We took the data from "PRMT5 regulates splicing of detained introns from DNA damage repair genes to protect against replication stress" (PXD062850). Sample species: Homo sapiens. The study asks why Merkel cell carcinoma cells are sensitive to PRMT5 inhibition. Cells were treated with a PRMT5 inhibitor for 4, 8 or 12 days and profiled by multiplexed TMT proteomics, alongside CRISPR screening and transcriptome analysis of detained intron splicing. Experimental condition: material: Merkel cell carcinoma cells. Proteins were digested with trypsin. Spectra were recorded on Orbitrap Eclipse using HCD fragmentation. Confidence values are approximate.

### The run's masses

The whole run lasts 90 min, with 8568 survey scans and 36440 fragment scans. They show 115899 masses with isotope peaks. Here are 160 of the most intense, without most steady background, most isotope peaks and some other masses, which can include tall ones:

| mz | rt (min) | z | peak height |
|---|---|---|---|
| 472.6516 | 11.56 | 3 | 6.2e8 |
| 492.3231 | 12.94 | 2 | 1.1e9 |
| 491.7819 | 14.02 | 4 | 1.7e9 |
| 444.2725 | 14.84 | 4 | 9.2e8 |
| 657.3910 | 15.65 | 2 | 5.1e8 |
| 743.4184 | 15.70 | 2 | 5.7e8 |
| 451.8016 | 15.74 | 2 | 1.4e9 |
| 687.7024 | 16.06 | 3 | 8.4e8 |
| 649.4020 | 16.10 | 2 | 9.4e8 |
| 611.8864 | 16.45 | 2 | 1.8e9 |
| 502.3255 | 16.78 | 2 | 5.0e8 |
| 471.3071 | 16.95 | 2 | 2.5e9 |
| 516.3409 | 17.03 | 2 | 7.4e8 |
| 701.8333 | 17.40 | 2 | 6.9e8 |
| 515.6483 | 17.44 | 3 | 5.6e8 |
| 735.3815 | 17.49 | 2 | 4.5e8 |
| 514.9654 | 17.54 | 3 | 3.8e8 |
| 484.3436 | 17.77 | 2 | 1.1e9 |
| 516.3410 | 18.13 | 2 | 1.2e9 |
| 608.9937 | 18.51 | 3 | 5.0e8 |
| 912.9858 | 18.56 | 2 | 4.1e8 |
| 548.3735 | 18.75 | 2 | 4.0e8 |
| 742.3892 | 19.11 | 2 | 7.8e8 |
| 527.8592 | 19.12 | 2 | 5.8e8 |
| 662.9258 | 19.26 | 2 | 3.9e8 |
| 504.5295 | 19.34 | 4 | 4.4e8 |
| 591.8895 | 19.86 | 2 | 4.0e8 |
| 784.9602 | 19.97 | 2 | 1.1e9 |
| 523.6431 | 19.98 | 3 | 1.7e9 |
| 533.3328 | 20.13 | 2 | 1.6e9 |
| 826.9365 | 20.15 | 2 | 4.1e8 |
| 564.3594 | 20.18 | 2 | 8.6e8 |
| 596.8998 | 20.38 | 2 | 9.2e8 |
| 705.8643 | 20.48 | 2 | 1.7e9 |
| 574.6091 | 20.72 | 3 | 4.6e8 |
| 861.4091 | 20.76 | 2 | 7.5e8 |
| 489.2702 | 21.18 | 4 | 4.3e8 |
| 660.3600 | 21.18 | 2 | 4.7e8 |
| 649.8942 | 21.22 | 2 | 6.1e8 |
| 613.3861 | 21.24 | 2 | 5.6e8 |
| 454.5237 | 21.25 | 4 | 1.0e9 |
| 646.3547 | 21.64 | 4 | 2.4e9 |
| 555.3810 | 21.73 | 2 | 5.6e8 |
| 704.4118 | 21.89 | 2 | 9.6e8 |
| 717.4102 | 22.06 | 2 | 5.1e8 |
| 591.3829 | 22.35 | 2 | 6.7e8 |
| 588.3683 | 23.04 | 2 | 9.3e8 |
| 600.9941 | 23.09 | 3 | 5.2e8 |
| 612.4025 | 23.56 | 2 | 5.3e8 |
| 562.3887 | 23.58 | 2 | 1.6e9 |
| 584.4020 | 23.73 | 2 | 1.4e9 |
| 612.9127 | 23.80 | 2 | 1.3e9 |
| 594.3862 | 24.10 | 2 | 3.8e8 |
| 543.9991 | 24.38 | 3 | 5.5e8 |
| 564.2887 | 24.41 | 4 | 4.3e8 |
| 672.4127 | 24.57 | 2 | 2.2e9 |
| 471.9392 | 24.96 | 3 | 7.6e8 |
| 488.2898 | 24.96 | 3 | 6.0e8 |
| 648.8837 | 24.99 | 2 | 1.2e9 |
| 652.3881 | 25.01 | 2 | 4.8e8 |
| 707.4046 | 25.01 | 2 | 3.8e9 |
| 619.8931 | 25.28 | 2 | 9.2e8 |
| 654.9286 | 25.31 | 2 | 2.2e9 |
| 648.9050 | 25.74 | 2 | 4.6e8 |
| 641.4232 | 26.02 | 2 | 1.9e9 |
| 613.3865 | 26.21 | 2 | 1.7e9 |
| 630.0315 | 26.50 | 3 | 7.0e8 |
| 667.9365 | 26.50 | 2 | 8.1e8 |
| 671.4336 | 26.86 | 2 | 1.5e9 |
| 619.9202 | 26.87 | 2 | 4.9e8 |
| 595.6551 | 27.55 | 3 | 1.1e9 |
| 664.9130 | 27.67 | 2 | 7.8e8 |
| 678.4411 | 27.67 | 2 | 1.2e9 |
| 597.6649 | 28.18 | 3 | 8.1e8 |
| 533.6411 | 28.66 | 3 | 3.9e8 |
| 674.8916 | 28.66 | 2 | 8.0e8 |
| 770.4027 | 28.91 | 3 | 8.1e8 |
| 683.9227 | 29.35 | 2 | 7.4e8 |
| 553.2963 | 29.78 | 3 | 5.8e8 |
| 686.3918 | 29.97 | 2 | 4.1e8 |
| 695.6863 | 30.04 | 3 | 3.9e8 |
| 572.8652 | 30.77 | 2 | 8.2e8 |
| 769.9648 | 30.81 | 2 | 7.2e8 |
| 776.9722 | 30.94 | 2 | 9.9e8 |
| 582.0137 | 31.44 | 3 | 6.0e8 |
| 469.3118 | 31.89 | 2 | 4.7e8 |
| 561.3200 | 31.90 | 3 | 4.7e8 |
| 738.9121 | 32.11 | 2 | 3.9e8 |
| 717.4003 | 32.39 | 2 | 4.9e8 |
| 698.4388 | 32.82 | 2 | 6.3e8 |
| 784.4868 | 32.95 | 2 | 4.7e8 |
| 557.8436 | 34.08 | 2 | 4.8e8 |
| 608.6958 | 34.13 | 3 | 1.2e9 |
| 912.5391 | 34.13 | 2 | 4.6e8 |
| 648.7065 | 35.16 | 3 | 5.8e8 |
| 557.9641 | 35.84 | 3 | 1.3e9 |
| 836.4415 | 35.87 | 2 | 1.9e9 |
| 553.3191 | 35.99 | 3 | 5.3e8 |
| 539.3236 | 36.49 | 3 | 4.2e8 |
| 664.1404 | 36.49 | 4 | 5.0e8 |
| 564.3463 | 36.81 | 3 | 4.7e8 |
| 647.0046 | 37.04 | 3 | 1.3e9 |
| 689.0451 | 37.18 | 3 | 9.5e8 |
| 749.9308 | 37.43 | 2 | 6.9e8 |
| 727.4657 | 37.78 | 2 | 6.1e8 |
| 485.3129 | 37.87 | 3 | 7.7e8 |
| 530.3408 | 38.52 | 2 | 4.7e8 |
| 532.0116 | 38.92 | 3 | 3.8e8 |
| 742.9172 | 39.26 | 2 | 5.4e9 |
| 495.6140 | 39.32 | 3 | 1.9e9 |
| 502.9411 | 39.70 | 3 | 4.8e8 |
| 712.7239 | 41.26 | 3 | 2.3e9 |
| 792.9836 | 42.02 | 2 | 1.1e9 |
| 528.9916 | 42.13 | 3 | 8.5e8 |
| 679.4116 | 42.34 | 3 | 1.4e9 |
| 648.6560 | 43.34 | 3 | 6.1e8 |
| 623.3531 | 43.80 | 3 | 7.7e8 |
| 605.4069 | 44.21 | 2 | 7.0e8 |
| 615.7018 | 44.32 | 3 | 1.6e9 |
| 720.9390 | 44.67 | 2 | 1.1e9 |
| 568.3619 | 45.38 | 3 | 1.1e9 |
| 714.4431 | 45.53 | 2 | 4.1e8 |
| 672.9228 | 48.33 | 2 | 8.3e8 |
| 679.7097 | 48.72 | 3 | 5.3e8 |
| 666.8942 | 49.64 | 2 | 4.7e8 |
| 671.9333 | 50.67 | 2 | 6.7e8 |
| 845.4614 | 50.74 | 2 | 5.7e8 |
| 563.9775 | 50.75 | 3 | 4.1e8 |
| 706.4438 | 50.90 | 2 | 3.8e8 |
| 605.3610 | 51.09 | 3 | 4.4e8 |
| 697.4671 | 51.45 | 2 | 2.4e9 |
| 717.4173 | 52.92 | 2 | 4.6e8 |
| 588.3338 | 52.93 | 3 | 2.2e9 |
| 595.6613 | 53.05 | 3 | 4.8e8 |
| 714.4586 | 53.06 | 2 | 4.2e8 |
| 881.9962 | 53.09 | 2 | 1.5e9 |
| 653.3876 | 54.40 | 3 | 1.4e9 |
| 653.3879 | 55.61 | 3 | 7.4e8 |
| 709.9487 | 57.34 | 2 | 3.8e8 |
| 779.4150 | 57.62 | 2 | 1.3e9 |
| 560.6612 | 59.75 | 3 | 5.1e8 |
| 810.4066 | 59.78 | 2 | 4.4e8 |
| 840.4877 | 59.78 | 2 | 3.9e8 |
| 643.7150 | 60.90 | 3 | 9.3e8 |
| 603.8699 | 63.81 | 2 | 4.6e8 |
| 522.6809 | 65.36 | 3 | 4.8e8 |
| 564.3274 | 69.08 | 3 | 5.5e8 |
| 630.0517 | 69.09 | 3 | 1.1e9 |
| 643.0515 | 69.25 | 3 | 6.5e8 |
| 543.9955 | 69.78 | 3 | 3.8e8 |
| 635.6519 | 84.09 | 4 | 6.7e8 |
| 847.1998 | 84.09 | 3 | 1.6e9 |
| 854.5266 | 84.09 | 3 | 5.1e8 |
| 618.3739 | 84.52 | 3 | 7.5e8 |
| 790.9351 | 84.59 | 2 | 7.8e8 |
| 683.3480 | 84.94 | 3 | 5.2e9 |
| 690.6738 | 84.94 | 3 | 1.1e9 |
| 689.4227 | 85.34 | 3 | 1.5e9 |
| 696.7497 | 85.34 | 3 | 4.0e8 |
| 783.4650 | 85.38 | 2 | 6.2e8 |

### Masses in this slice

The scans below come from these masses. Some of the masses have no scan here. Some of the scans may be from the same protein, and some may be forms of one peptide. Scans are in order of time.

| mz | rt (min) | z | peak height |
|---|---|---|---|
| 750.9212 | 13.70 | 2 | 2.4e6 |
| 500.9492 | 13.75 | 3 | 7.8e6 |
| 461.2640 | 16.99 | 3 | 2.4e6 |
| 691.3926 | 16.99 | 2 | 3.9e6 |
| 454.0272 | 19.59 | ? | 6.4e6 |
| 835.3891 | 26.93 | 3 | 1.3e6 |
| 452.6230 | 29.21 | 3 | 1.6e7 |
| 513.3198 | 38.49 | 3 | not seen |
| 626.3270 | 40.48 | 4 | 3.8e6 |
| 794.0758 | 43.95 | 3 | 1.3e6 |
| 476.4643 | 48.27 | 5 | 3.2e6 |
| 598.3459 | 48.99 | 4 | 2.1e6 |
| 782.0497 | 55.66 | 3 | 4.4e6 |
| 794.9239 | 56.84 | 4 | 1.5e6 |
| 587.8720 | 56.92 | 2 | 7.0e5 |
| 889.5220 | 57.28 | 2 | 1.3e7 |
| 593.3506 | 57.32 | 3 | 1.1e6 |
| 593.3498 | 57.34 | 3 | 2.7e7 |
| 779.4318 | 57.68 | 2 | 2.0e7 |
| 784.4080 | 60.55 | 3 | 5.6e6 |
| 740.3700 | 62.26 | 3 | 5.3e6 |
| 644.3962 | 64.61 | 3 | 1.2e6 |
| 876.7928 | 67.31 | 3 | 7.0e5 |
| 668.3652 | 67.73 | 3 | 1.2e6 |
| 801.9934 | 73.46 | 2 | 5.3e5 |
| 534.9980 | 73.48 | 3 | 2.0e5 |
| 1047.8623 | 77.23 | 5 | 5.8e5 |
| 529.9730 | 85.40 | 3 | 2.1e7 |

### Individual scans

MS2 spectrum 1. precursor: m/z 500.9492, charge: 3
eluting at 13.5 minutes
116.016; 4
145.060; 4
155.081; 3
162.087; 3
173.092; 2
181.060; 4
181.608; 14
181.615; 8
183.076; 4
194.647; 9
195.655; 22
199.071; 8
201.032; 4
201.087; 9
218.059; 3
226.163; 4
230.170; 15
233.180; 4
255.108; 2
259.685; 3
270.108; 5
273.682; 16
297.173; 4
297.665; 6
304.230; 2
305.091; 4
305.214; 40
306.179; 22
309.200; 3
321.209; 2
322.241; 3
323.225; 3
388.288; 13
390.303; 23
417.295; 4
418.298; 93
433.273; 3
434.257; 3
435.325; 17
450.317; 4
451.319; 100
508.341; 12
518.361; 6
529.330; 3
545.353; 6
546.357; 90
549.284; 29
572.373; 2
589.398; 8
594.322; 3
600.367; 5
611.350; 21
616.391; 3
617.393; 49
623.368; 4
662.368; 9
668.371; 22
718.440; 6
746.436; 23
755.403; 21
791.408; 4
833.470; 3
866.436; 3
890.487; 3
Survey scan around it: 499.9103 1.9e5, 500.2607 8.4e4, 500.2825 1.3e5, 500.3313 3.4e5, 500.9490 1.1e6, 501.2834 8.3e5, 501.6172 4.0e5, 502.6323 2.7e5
Fragment ions:
y1: 451.319
y1^2: 226.163
y2: 611.350
y2^2: 306.179
y3: 668.371
y4: 755.403
b1: 418.298
b2: 546.357
b3: 617.393
b4: 746.436
b5: 833.470
b6: 890.487
y2-NH3: 594.322
y2-NH3^2: 297.665
y5-H2O: 866.436
b2-NH3: 529.330
b3-NH3: 600.367
a1: 390.303
a2: 518.361
a3: 589.398
a4: 718.440
internal SG: 145.060
internal AE-CO: 173.092
internal AE-H2O: 183.076
internal AE: 201.087
internal GC[Carbamidomethyl]: 218.059
internal SGC[Carbamidomethyl]: 305.091
tag ion: 305.214
Proposed sequence: [TMTpro]-IQAESGC[Carbamidomethyl]K[TMTpro] (0.99)

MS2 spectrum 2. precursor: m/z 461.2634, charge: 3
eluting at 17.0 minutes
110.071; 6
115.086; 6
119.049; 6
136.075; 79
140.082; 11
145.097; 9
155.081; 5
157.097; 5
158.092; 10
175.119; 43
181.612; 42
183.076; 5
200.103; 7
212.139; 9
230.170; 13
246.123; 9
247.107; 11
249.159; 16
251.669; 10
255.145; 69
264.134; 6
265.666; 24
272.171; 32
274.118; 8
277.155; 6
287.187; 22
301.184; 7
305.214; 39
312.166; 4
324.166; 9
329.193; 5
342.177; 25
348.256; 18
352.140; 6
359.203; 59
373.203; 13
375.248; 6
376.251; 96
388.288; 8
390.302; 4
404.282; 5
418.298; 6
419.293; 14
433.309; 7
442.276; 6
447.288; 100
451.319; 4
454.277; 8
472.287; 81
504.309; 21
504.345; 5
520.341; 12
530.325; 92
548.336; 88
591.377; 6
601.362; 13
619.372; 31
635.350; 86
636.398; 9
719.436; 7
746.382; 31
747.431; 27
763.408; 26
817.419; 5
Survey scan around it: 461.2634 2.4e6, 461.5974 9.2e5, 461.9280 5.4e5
Fragment ions:
y1: 175.119
y2: 272.171
y3: 359.203
y4: 472.287
y5: 635.350
y6: 763.408
b1: 376.251
b2: 447.288
b3: 548.336
b4: 619.372
b5: 747.431
y1-NH3: 158.092
y2-NH3: 255.145
y3-NH3: 342.177
y4-H2O: 454.277
y6-NH3: 746.382
y6-H2O^2: 373.203
y7-NH3: 817.419
b3-H2O: 530.325
b4-H2O: 601.362
a1: 348.256
a2: 419.293
a3: 520.341
a4: 591.377
a5: 719.436
internal AQ: 200.103
internal YL-CO: 249.159
internal YL: 277.155
Y immonium: 136.075
tag ion: 305.214
Proposed sequence: [TMTpro]-AATAQYLSPR (0.99)

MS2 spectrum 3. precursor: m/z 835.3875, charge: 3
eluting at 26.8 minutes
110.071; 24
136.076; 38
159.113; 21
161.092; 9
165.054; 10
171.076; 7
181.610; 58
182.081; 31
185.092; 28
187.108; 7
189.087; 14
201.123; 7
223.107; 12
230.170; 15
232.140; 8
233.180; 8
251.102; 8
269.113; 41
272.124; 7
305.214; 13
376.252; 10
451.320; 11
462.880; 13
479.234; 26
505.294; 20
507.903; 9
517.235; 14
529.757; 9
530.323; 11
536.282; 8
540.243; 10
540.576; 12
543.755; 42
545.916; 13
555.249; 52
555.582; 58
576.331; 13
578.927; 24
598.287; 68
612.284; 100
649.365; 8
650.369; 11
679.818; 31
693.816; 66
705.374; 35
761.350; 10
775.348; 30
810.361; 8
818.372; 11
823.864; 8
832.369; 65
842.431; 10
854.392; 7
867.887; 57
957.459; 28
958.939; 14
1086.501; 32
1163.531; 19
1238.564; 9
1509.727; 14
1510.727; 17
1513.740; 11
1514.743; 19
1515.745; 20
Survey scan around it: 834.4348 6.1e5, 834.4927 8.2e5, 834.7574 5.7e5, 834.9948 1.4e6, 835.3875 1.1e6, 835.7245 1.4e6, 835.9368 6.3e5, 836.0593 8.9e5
Fragment ions:
y1: 182.081
y2: 269.113
b1: 376.252
b2: 505.294
b3: 576.331
b4: 705.374
b5: 842.431
b6: 957.459
b6^2: 479.234
b7: 1086.501
b7^2: 543.755
b8^2: 612.284
b9^2: 693.816
b10^2: 775.348
b11^2: 832.369
b12^2: 867.887
y2-H2O: 251.102
b14-H2O^2: 958.939
internal SV-CO: 159.113
internal TS-CO: 161.092
internal TS-H2O: 171.076
internal SV: 187.108
internal TS: 189.087
internal IS: 201.123
H immonium: 110.071
Y immonium: 136.076
tag ion: 305.214
Proposed sequence: [TMTpro]-AEAEHDEHYYNAISVTTSY (0.99)

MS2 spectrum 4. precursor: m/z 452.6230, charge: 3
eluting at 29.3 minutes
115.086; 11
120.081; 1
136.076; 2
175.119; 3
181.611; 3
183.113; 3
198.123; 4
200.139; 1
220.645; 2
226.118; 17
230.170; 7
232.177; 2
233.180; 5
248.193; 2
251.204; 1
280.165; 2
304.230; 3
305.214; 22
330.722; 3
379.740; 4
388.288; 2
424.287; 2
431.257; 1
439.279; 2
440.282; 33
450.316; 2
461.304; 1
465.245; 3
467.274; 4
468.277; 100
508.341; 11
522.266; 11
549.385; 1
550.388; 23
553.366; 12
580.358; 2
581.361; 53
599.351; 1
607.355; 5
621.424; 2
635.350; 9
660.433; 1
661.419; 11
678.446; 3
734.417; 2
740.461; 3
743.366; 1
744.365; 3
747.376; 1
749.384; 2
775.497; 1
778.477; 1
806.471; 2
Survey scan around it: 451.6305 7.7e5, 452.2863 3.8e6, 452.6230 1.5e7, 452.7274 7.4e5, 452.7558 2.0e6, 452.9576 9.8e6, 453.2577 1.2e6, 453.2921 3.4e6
Fragment ions:
y2: 508.341
y3: 621.424
b1: 465.245
b2: 522.266
b3: 635.350
b4: 734.417
a3: 607.355
tag ion: 305.214
Proposed sequence: [TMTpro]-C[Carbamidomethyl]GLVIGK[TMTpro] picked at isotope +1 (0.50)

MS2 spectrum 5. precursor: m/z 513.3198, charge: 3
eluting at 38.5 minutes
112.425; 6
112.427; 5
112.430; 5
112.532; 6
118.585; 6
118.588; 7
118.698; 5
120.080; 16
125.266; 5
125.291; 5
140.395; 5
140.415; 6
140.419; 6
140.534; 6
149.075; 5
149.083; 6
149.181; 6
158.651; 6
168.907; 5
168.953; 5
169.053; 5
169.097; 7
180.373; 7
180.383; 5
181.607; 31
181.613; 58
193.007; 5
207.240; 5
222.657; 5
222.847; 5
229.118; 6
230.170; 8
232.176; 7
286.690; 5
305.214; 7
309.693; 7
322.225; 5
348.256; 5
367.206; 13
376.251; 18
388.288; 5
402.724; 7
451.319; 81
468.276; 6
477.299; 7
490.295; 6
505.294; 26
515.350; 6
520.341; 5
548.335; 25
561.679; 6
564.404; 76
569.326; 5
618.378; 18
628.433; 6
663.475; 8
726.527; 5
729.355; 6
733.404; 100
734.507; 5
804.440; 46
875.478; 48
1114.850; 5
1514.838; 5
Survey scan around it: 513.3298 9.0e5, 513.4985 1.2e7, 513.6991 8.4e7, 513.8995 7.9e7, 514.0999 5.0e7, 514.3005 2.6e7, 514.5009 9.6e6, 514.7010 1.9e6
Fragment ions:
y1: 451.319
y2: 564.404
y3: 663.475
y4: 734.507
b1: 376.251
b2: 505.294
b3: 618.378
b4: 733.404
b5: 804.440
b6: 875.478
a1: 348.256
a2: 477.299
internal LD: 229.118
tag ion: 305.214
Proposed sequence: [TMTpro]-AELDAAVLK[TMTpro] (0.99)

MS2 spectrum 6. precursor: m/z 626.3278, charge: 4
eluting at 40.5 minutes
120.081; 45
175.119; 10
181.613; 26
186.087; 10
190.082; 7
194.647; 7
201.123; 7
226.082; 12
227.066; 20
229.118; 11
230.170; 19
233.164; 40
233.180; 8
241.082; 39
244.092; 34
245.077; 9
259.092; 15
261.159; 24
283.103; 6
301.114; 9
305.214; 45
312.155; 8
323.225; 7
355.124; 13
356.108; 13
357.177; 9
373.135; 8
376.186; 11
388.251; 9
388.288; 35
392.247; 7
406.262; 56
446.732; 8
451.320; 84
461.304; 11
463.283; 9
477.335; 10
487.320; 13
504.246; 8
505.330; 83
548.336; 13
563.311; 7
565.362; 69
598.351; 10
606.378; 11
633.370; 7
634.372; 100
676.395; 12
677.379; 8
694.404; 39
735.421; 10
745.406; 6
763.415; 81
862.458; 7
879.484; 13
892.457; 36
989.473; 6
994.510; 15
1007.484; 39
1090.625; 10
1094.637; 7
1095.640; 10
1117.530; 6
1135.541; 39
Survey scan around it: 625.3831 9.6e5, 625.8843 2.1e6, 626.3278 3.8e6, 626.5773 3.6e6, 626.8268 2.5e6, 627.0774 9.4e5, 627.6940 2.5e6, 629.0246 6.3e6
Fragment ions:
y1: 451.320
y2: 565.362
y3: 694.404
y5: 879.484
y6: 994.510
b1: 406.262
b2: 505.330
b3: 634.372
b4: 763.415
b5: 892.457
b6: 1007.484
b7: 1135.541
y2-NH3: 548.336
y3-H2O: 676.395
y3-NH3: 677.379
y5-NH3: 862.458
b2-H2O: 487.320
b4-H2O: 745.406
b6-H2O: 989.473
b7-H2O: 1117.530
a2: 477.335
a3: 606.378
a4: 735.421
internal GQ: 186.087
internal VE-CO: 201.123
internal ED-H2O: 227.066
internal VE: 229.118
internal IF-CO: 233.164
internal EE-H2O: 241.082
internal DQ: 244.092
internal ED: 245.077
internal EE: 259.092
internal IF: 261.159
internal DGQ: 301.114
internal EDQ-H2O: 355.124
internal DQI: 357.177
internal EDQ: 373.135
internal FLD: 376.186
internal DQIF: 504.246
F immonium: 120.081
tag ion: 305.214
Proposed sequence: [TMTpro]-TVEEEDQIFLDGQENK[TMTpro] (0.99)

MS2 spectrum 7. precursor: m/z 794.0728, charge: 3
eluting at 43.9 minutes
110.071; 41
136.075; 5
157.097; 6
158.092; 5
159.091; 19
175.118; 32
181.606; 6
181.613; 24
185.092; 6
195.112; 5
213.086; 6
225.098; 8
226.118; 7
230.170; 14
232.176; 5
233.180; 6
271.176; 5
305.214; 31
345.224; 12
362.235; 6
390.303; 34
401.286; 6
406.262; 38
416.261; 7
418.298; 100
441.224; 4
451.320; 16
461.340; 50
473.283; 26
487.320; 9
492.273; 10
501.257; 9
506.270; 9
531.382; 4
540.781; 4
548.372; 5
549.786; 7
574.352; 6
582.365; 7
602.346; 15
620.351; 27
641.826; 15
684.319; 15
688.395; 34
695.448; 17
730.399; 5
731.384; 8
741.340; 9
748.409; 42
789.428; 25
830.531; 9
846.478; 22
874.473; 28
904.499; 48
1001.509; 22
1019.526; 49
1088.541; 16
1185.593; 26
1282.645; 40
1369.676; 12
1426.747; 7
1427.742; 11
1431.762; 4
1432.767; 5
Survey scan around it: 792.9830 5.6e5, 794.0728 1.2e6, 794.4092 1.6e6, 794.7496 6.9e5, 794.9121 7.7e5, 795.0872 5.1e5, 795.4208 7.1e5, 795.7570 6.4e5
Fragment ions:
y1: 175.118
y3: 401.286
y6: 789.428
y8: 1001.509
y8^2: 501.257
y9: 1088.541
y10: 1185.593
y11: 1282.645
y11^2: 641.826
y12: 1369.676
b1: 406.262
b3: 574.352
b5: 688.395
b6: 874.473
b7^2: 506.270
b8^2: 549.786
y1-NH3: 158.092
y2-NH3: 271.176
b8-H2O^2: 540.781
a6: 846.478
internal PAG: 226.118
H immonium: 110.071
W immonium: 159.091
tag ion: 305.214
Proposed sequence: [TMTpro]-TPAGGWHSPPSPDMQELLR (0.99)

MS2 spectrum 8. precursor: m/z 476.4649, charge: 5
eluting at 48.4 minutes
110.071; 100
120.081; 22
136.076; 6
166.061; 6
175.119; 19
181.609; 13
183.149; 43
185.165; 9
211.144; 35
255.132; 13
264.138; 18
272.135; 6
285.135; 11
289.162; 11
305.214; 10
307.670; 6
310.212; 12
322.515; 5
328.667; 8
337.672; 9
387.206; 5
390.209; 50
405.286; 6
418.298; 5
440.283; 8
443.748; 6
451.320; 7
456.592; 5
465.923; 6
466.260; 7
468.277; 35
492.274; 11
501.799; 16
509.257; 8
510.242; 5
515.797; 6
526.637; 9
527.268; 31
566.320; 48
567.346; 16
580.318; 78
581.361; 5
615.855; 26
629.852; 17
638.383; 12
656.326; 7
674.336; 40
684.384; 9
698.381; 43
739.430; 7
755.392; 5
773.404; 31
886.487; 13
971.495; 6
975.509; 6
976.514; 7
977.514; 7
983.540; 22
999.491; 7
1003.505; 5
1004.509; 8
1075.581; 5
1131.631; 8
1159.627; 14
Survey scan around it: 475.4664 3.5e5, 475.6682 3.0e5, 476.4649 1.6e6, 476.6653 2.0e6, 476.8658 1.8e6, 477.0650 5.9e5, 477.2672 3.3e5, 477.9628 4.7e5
Fragment ions:
y1: 175.119
y2: 289.162
y3: 390.209
y4: 527.268
y4^2: 264.138
y5: 674.336
y5^2: 337.672
y6: 773.404
y6^2: 387.206
y7: 886.487
y7^2: 443.748
y8: 983.540
y8^2: 492.274
b1: 468.277
b2: 567.346
b3: 638.383
b4: 739.430
b8: 1159.627
b10^2: 698.381
y2-NH3: 272.135
y4-H2O: 509.257
y4-NH3: 510.242
y4-H2O^2: 255.132
y5-H2O: 656.326
y5-H2O^2: 328.667
y6-H2O: 755.392
a1: 440.283
a8: 1131.631
internal PL-CO: 183.149
internal PL: 211.144
internal FH: 285.135
internal PLV: 310.212
H immonium: 110.071
F immonium: 120.081
Y immonium: 136.076
tag ion: 305.214
Proposed sequence: [TMTpro]-YVATLGVEVHPLVFHTNR, carrying a sodium ion in place of a proton (+21.982 Da) at an undetermined site (0.90)

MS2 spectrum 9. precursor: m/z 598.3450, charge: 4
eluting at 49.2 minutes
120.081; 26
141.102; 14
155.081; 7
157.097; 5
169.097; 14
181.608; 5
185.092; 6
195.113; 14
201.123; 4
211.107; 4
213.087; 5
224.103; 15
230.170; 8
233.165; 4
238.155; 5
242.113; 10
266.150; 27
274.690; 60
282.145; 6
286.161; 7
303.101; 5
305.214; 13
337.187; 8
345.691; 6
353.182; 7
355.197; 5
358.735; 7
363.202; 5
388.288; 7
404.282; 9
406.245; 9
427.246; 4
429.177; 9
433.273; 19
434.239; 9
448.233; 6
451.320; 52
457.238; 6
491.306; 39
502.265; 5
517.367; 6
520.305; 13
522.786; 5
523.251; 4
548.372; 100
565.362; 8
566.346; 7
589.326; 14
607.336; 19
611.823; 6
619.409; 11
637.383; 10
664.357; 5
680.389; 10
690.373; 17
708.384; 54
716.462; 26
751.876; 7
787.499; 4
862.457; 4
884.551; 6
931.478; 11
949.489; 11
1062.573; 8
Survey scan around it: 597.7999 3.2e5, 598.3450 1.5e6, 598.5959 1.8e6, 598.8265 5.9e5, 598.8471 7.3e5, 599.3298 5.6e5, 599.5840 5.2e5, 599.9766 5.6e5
Fragment ions:
y1: 451.320
y2: 548.372
y2^2: 274.690
y3: 619.409
y4: 716.462
y4^2: 358.735
y5: 787.499
y6: 884.551
y7^2: 491.306
b1: 433.273
b2: 520.305
b3: 607.336
b4: 708.384
b6: 862.457
b7: 949.489
b8: 1062.573
b3-H2O: 589.326
b4-H2O: 690.373
b7-H2O: 931.478
a4: 680.389
internal PA-CO: 141.102
internal PG: 155.081
internal SP-CO: 157.097
internal PA: 169.097
internal SP: 185.092
internal PP: 195.113
internal SL: 201.123
internal PGS-H2O: 224.103
internal PGS: 242.113
internal PPA: 266.150
internal SPP: 282.145
internal PAPA: 337.187
internal SPPA: 353.182
internal PGSL: 355.197
internal PPAP: 363.202
internal PPAPA: 434.239
internal PGSLF: 502.265
F immonium: 120.081
tag ion: 305.214
Proposed sequence: [TMTpro]-QSSTPGSLFLSPPAPAPK[TMTpro] (0.99)

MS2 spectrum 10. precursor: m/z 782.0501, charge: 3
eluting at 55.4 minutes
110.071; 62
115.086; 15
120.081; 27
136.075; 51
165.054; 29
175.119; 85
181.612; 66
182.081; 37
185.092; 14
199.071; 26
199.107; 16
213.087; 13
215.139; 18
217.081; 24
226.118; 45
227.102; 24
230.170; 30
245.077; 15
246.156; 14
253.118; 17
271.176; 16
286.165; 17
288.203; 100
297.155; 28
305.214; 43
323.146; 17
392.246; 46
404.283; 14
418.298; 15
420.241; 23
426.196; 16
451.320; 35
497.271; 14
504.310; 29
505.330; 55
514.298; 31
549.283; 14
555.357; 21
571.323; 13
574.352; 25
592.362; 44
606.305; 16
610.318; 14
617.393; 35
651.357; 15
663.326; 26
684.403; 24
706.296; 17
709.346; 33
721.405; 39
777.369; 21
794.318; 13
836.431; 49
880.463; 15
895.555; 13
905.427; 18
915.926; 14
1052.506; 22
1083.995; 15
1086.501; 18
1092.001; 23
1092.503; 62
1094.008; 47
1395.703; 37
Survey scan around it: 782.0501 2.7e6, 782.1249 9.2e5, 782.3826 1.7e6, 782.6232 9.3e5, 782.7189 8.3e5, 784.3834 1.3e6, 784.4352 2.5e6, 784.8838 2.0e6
Fragment ions:
y1: 175.119
y2: 288.203
y4: 514.298
y5: 651.357
y7: 880.463
y11: 1395.703
b12^2: 915.926
y2-NH3: 271.176
y4-NH3: 497.271
H immonium: 110.071
F immonium: 120.081
tag ion: 305.214
Proposed sequence: [TMTpro]-TC[Carbamidomethyl]FVDC[Carbamidomethyl]LIEQTHPEIR + a sodium ion in place of a proton (+21.982 Da) (site open) (0.40)

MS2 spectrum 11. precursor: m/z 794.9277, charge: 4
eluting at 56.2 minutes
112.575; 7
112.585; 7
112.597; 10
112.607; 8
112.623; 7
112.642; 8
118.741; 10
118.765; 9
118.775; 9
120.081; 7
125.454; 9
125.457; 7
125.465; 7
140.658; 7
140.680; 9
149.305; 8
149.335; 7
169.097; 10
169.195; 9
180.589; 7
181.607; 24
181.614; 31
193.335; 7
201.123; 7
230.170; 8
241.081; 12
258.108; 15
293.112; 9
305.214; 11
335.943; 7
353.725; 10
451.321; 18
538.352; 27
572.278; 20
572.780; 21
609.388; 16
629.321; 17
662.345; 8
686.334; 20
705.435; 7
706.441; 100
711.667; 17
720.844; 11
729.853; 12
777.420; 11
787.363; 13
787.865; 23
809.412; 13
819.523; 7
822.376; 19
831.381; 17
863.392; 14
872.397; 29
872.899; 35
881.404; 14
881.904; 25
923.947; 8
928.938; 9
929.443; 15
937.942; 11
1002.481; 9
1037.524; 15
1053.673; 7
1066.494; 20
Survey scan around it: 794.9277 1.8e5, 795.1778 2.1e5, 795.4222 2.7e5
Fragment ions:
y1: 451.321
y2: 538.352
y3: 609.388
y4: 706.441
y4^2: 353.725
y5: 819.523
b5: 777.420
b8^2: 572.278
b10^2: 686.334
b11^2: 729.853
b12^2: 787.363
b14^2: 881.404
b15^2: 937.942
b17^2: 1066.494
b11-H2O^2: 720.844
b14-H2O^2: 872.397
b15-H2O^2: 928.938
internal PA: 169.097
internal QE: 258.108
F immonium: 120.081
tag ion: 305.214
b8^2+i: 572.780
b12^2+i: 787.865
b14-H2O^2+i: 872.899
b14^2+i: 881.904
b15-H2O^2+i: 929.443
Proposed sequence: [TMTpro]-NGPGFHNDIDSN[Deamidated]STIQEILIPASK[TMTpro] (0.95)

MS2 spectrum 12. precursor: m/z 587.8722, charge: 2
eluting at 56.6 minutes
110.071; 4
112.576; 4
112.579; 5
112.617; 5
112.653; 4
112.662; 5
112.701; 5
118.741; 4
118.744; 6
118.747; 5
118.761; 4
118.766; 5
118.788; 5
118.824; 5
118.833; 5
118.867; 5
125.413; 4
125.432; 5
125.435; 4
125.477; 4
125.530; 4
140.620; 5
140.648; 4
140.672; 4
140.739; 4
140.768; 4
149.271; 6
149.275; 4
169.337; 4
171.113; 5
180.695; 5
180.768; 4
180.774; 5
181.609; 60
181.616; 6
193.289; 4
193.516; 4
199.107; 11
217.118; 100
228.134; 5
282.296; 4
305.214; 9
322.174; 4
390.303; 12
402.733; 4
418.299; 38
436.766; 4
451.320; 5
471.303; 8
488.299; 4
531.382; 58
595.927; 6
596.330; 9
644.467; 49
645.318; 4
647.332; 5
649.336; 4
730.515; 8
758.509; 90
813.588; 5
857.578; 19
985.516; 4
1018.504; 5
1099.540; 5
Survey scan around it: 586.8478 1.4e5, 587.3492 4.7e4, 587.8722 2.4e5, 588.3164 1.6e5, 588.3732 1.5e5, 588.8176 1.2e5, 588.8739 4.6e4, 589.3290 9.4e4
Fragment ions:
y2: 217.118
b1: 418.299
b2: 531.382
b3: 644.467
b4: 758.509
b5: 857.578
y2-H2O: 199.107
a1: 390.303
a4: 730.515
internal LN: 228.134
tag ion: 305.214
Proposed sequence: [TMTpro]-LLLNVTPT (0.95)

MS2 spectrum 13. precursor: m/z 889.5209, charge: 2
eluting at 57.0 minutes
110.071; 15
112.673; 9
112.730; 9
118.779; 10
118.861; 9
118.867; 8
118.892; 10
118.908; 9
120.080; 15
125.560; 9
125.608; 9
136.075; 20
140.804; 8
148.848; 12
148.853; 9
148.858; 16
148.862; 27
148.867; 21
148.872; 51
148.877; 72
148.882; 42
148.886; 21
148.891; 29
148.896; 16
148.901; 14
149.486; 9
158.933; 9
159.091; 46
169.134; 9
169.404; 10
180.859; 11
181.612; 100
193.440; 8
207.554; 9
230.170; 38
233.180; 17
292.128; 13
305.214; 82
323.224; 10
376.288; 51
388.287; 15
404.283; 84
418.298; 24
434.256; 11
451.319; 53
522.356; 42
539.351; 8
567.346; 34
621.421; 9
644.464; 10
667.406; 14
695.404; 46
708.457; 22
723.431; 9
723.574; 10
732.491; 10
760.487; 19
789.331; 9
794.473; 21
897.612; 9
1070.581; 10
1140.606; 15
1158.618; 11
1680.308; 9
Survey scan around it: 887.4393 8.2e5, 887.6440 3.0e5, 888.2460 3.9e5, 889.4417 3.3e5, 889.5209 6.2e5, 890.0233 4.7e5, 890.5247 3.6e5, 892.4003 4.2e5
Fragment ions:
y1: 451.319
y2: 522.356
y3: 621.421
y4: 708.457
b1: 404.283
b2: 567.346
b3: 695.404
b4: 794.473
b6: 1070.581
a1: 376.288
a2: 539.351
a3: 667.406
F immonium: 120.080
Y immonium: 136.075
tag ion: 305.214
Proposed sequence: [TMTpro]-VYQVFESVAK[TMTpro] (0.99)

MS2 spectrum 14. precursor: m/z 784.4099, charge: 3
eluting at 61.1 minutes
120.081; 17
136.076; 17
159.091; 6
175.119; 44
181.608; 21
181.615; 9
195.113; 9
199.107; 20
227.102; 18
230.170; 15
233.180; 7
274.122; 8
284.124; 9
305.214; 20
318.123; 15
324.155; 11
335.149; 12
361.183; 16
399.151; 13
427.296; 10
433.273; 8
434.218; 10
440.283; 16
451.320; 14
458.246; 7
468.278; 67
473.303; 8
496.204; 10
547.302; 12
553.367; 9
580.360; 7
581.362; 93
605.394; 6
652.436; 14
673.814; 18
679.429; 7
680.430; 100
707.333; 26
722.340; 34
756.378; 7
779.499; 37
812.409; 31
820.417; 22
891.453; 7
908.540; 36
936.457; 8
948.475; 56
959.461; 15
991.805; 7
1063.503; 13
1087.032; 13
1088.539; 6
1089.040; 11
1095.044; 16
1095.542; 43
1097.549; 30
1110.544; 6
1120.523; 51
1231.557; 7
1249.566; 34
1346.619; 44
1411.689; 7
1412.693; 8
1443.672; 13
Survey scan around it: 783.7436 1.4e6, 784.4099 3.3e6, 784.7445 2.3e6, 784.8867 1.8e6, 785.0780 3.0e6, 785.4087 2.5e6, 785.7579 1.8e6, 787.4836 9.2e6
Fragment ions:
y1: 175.119
y2: 335.149
y3: 434.218
y4: 547.302
y5: 707.333
y6: 820.417
y7: 891.453
y8: 948.475
y9: 1063.503
y10: 1120.523
y11: 1249.566
y12: 1346.619
y12^2: 673.814
y13: 1443.672
y13^2: 722.340
b1: 468.278
b2: 581.362
b3: 680.430
b4: 779.499
b5: 908.540
y2-NH3: 318.123
y11-H2O: 1231.557
a1: 440.283
a2: 553.367
a3: 652.436
internal PP: 195.113
internal EP-CO: 199.107
internal EP: 227.102
internal LC[Carbamidomethyl]: 274.122
internal PEG: 284.124
internal EPP: 324.155
internal PEGD: 399.151
internal ALC[Carbamidomethyl]L: 458.246
internal PPEGD: 496.204
Y immonium: 136.076
tag ion: 305.214
Proposed sequence: [TMTpro]-YLVVEPPEGDGALC[Carbamidomethyl]LVC[Carbamidomethyl]R (0.99)

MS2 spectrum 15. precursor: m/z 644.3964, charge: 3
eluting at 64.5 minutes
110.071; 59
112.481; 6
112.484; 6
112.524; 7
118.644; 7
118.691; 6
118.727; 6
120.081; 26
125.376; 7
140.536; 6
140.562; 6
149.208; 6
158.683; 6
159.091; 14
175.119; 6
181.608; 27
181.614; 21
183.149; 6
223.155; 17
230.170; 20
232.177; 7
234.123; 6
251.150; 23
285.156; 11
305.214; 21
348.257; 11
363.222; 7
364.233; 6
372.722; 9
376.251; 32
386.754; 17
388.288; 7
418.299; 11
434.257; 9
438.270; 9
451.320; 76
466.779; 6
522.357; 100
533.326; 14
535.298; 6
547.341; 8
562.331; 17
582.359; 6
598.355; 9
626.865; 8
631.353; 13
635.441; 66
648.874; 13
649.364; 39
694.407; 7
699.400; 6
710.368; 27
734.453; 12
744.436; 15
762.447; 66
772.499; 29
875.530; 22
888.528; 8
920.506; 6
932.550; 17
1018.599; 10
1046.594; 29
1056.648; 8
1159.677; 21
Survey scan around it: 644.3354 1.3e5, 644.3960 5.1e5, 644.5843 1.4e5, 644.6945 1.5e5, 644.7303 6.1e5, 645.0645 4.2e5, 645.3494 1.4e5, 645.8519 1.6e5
Fragment ions:
y1: 451.320
y2: 522.357
y3: 635.441
y4: 772.499
y4^2: 386.754
y7: 1056.648
b1: 376.251
b2: 562.331
b3: 649.364
b4: 762.447
b5: 875.530
b6: 932.550
b7: 1046.594
b8: 1159.677
b9^2: 648.874
b3-H2O: 631.353
b4-H2O: 744.436
a1: 348.257
a4: 734.453
a7: 1018.599
internal LH-CO: 223.155
internal LH: 251.150
internal IGN: 285.156
internal LHL: 364.233
H immonium: 110.071
W immonium: 159.091
tag ion: 305.214
Proposed sequence: [TMTpro]-AWSLIGNLHLAK[TMTpro] (0.99)

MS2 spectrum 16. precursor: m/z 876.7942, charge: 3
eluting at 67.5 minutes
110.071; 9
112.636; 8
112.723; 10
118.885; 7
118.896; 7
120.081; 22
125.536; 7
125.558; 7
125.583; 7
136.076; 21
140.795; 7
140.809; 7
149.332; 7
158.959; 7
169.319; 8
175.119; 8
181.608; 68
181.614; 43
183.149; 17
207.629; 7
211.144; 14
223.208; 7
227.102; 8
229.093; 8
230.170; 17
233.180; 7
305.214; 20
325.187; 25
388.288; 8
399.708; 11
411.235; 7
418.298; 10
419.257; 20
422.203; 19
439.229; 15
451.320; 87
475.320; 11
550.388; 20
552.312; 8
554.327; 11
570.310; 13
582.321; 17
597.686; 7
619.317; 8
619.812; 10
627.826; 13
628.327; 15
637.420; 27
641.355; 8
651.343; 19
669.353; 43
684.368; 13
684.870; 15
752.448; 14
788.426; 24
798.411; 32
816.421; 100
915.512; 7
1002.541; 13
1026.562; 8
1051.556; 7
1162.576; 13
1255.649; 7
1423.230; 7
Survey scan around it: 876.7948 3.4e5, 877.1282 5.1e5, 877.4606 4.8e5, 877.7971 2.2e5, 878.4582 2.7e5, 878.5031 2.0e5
Fragment ions:
y1: 451.320
y2: 550.388
y3: 637.420
y4: 752.448
y5: 915.512
y6: 1002.541
y7: 1162.576
b1: 419.257
b2: 582.321
b3: 669.353
b4: 816.421
b6: 1026.562
b3-H2O: 651.343
b4-H2O: 798.411
a2: 554.327
a3: 641.355
a4: 788.426
internal PL-CO: 183.149
internal PL: 211.144
internal NN: 229.093
internal PLN: 325.187
internal PLNN: 439.229
internal PLNNL: 552.312
F immonium: 120.081
Y immonium: 136.076
tag ion: 305.214
Proposed sequence: [TMTpro]-NYSFPLNNLVC[Carbamidomethyl]SYDSVK[TMTpro] (0.99)

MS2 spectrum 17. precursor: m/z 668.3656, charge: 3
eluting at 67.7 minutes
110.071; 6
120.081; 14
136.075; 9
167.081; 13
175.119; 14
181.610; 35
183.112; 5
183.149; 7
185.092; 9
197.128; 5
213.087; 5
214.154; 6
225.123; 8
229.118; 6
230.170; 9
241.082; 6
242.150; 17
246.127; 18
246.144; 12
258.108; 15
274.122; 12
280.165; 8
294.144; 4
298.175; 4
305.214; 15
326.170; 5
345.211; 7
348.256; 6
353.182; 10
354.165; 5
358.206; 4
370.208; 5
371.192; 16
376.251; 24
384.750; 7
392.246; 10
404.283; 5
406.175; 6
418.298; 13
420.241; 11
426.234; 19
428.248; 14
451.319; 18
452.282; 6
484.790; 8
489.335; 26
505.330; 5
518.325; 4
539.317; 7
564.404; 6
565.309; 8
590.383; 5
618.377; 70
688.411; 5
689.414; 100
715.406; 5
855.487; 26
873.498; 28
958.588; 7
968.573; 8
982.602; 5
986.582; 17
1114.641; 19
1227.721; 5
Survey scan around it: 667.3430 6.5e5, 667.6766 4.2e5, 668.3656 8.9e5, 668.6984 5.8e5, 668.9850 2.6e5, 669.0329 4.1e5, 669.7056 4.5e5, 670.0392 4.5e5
Fragment ions:
y2: 246.144
y3: 406.175
b1: 376.251
b2: 489.335
b3: 618.377
b4: 689.414
b6: 873.498
b7: 986.582
b8: 1114.641
b9: 1227.721
y2-NH3: 229.118
b6-H2O: 855.487
b7-H2O: 968.573
a1: 348.256
a3: 590.383
a7: 958.588
internal PS-H2O: 167.081
internal PS: 185.092
internal IQ-CO: 214.154
internal IQ: 242.150
internal LC[Carbamidomethyl]-CO: 246.127
internal QE: 258.108
internal LC[Carbamidomethyl]: 274.122
internal PSI-H2O: 280.165
internal PSI: 298.175
internal IQE-H2O: 353.182
internal QIQ: 370.208
internal IQE: 371.192
internal PSIQ: 426.234
internal PSIQI: 539.317
tag ion: 305.214
Proposed sequence: [TMTpro]-ALEAPSIQIQELC[Carbamidomethyl]LN (0.99)

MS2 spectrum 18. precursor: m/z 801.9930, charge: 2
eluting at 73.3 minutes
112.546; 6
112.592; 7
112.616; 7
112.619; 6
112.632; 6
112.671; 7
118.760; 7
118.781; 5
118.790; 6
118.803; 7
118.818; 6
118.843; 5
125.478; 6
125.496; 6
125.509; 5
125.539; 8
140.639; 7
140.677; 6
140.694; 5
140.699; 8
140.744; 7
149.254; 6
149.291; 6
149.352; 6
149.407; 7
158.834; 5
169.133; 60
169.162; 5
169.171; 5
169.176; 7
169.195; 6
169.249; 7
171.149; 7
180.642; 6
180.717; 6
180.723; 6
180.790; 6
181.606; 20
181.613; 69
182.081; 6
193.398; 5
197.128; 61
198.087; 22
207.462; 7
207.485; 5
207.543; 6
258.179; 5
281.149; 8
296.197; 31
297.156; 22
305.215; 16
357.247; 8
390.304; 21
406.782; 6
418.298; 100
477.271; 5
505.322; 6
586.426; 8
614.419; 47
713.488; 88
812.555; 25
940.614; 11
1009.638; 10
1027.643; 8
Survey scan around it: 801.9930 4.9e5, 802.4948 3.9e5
Fragment ions:
y1: 182.081
y2: 281.149
y4: 477.271
b1: 418.298
b3: 614.419
b4: 713.488
b5: 812.555
b6: 940.614
b7: 1027.643
b7-H2O: 1009.638
a1: 390.304
a3: 586.426
internal PVV: 296.197
tag ion: 305.215
Proposed sequence: [TMTpro]-IPVVVQSVPVVY (0.99)

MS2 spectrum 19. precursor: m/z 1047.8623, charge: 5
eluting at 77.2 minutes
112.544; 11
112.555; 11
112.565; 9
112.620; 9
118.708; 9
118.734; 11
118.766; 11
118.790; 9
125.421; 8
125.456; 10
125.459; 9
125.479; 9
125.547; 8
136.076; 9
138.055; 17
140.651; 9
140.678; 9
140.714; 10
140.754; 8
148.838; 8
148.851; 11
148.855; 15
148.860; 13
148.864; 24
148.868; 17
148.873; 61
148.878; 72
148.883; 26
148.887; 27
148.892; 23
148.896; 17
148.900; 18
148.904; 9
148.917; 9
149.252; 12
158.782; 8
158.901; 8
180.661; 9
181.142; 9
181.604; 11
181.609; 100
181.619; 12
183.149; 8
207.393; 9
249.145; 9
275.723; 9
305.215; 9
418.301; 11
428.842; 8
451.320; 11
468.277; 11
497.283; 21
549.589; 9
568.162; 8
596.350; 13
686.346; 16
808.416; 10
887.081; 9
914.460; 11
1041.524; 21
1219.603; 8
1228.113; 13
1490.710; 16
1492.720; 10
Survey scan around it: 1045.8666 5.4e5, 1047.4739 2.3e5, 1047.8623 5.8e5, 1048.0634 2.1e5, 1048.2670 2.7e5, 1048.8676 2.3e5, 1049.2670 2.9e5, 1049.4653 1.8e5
Fragment ions: no ion series assigned
Proposed sequence: unknown

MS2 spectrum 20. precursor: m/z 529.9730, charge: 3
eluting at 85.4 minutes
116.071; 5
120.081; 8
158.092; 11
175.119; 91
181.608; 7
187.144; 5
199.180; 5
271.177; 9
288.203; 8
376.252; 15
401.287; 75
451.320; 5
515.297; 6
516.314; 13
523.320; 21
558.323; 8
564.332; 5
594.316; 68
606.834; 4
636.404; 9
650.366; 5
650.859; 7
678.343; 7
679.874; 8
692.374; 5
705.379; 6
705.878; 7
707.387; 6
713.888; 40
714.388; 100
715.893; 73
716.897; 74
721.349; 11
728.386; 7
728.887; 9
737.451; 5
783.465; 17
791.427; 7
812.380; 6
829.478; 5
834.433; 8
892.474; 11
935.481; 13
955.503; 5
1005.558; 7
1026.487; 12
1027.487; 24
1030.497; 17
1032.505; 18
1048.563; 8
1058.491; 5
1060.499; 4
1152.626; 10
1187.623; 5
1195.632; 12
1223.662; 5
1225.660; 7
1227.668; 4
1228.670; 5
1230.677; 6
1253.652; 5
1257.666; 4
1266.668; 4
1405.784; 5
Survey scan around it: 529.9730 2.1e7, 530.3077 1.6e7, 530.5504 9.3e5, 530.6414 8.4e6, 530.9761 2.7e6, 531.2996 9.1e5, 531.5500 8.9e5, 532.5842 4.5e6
Fragment ions:
y1: 175.119
y2: 288.203
y3: 401.287
y4: 516.314
y10^2: 606.834
b1: 376.252
b2: 523.320
b3: 636.404
b4: 737.451
b8: 1187.623
y1-NH3: 158.092
y2-NH3: 271.177
y6-NH3: 721.349
y7-NH3: 834.433
y8-NH3: 935.481
y9-NH3: 1048.563
y10-NH3: 1195.632
F immonium: 120.081
Proposed sequence: [TMTpro]-AFLTLAEDILR and a sodium ion in place of a proton (+21.982 Da), position not fixed by the fragments (0.90)

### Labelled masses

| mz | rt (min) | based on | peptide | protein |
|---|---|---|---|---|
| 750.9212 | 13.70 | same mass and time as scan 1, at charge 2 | [TMTpro]-IQAESGC[Carbamidomethyl]K[TMTpro] | FUBP3 |
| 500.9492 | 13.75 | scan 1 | [TMTpro]-IQAESGC[Carbamidomethyl]K[TMTpro] | FUBP3 |
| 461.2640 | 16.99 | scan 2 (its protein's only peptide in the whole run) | [TMTpro]-AATAQYLSPR | STK11IP (rests on one peptide) |
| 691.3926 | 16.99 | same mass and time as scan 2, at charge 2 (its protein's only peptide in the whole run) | [TMTpro]-AATAQYLSPR | STK11IP (rests on one peptide) |
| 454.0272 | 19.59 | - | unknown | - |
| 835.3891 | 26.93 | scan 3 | [TMTpro]-AEAEHDEHYYNAISVTTSY | CTR9 |
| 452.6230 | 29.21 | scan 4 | [TMTpro]-C[Carbamidomethyl]GLVIGK[TMTpro] picked at isotope +1 (uncertain) | FUBP3, if the peptide is right |
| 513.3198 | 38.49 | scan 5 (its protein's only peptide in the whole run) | [TMTpro]-AELDAAVLK[TMTpro] | GTPBP6 (rests on one peptide) |
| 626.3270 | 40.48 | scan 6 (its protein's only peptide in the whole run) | [TMTpro]-TVEEEDQIFLDGQENK[TMTpro] | POM121 (or a close relative) (rests on one peptide) |
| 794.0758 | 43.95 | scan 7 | [TMTpro]-TPAGGWHSPPSPDMQELLR | WDR81 |
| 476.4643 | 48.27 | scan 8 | [TMTpro]-YVATLGVEVHPLVFHTNR, carrying a sodium ion in place of a proton (+21.982 Da) at an undetermined site | RAN |
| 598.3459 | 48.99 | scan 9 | [TMTpro]-QSSTPGSLFLSPPAPAPK[TMTpro] | WNK1 |
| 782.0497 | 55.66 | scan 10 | [TMTpro]-TC[Carbamidomethyl]FVDC[Carbamidomethyl]LIEQTHPEIR plus a sodium ion in place of a proton (+21.982 Da), site not determined (only a guess) | EFTUD2, if the peptide is right |
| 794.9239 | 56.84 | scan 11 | [TMTpro]-NGPGFHNDIDSN[Deamidated]STIQEILIPASK[TMTpro] | FUBP3 |
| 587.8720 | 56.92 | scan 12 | [TMTpro]-LLLNVTPT | SCYL2 |
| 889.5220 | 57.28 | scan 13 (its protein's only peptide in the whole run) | [TMTpro]-VYQVFESVAK[TMTpro] | COQ5 (rests on one peptide) |
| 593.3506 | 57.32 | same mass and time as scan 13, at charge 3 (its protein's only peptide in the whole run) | [TMTpro]-VYQVFESVAK[TMTpro] | COQ5 (rests on one peptide) |
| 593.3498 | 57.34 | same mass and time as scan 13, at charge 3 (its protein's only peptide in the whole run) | [TMTpro]-VYQVFESVAK[TMTpro] | COQ5 (rests on one peptide) |
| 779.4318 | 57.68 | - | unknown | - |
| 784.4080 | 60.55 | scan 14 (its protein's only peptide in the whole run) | [TMTpro]-YLVVEPPEGDGALC[Carbamidomethyl]LVC[Carbamidomethyl]R | EPM2AIP1 (rests on one peptide) |
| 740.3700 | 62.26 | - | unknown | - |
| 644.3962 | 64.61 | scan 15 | [TMTpro]-AWSLIGNLHLAK[TMTpro] | CTR9 |
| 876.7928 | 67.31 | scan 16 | [TMTpro]-NYSFPLNNLVC[Carbamidomethyl]SYDSVK[TMTpro] | VCPIP1 |
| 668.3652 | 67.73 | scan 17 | [TMTpro]-ALEAPSIQIQELC[Carbamidomethyl]LN | SCYL2 |
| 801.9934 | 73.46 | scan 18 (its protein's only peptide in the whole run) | [TMTpro]-IPVVVQSVPVVY | KLF12 (rests on one peptide) |
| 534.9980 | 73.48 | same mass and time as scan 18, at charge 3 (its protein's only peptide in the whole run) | [TMTpro]-IPVVVQSVPVVY | KLF12 (rests on one peptide) |
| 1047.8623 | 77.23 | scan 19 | unknown | - |
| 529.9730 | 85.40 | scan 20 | [TMTpro]-AFLTLAEDILR with a sodium ion in place of a proton (+21.982 Da) (unlocalised) | RAB10 |

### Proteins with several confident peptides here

- Scans 1 and 11: 2 peptides of Far upstream element-binding protein 3 (FUBP3, Q96I24). These scans cover residues 103-110 and 150-173 of its 572 residues. Scan 4 may belong here too.
- Scans 3 and 15: 2 peptides of RNA polymerase-associated protein CTR9 homolog (CTR9, Q6PD62). These scans cover residues 483-501 and 567-578 of its 1173 residues.
- Scans 12 and 17: 2 peptides of SCY1-like protein 2 (SCYL2, Q6P3W7). These scans cover residues 306-313 and 456-470 of its 929 residues.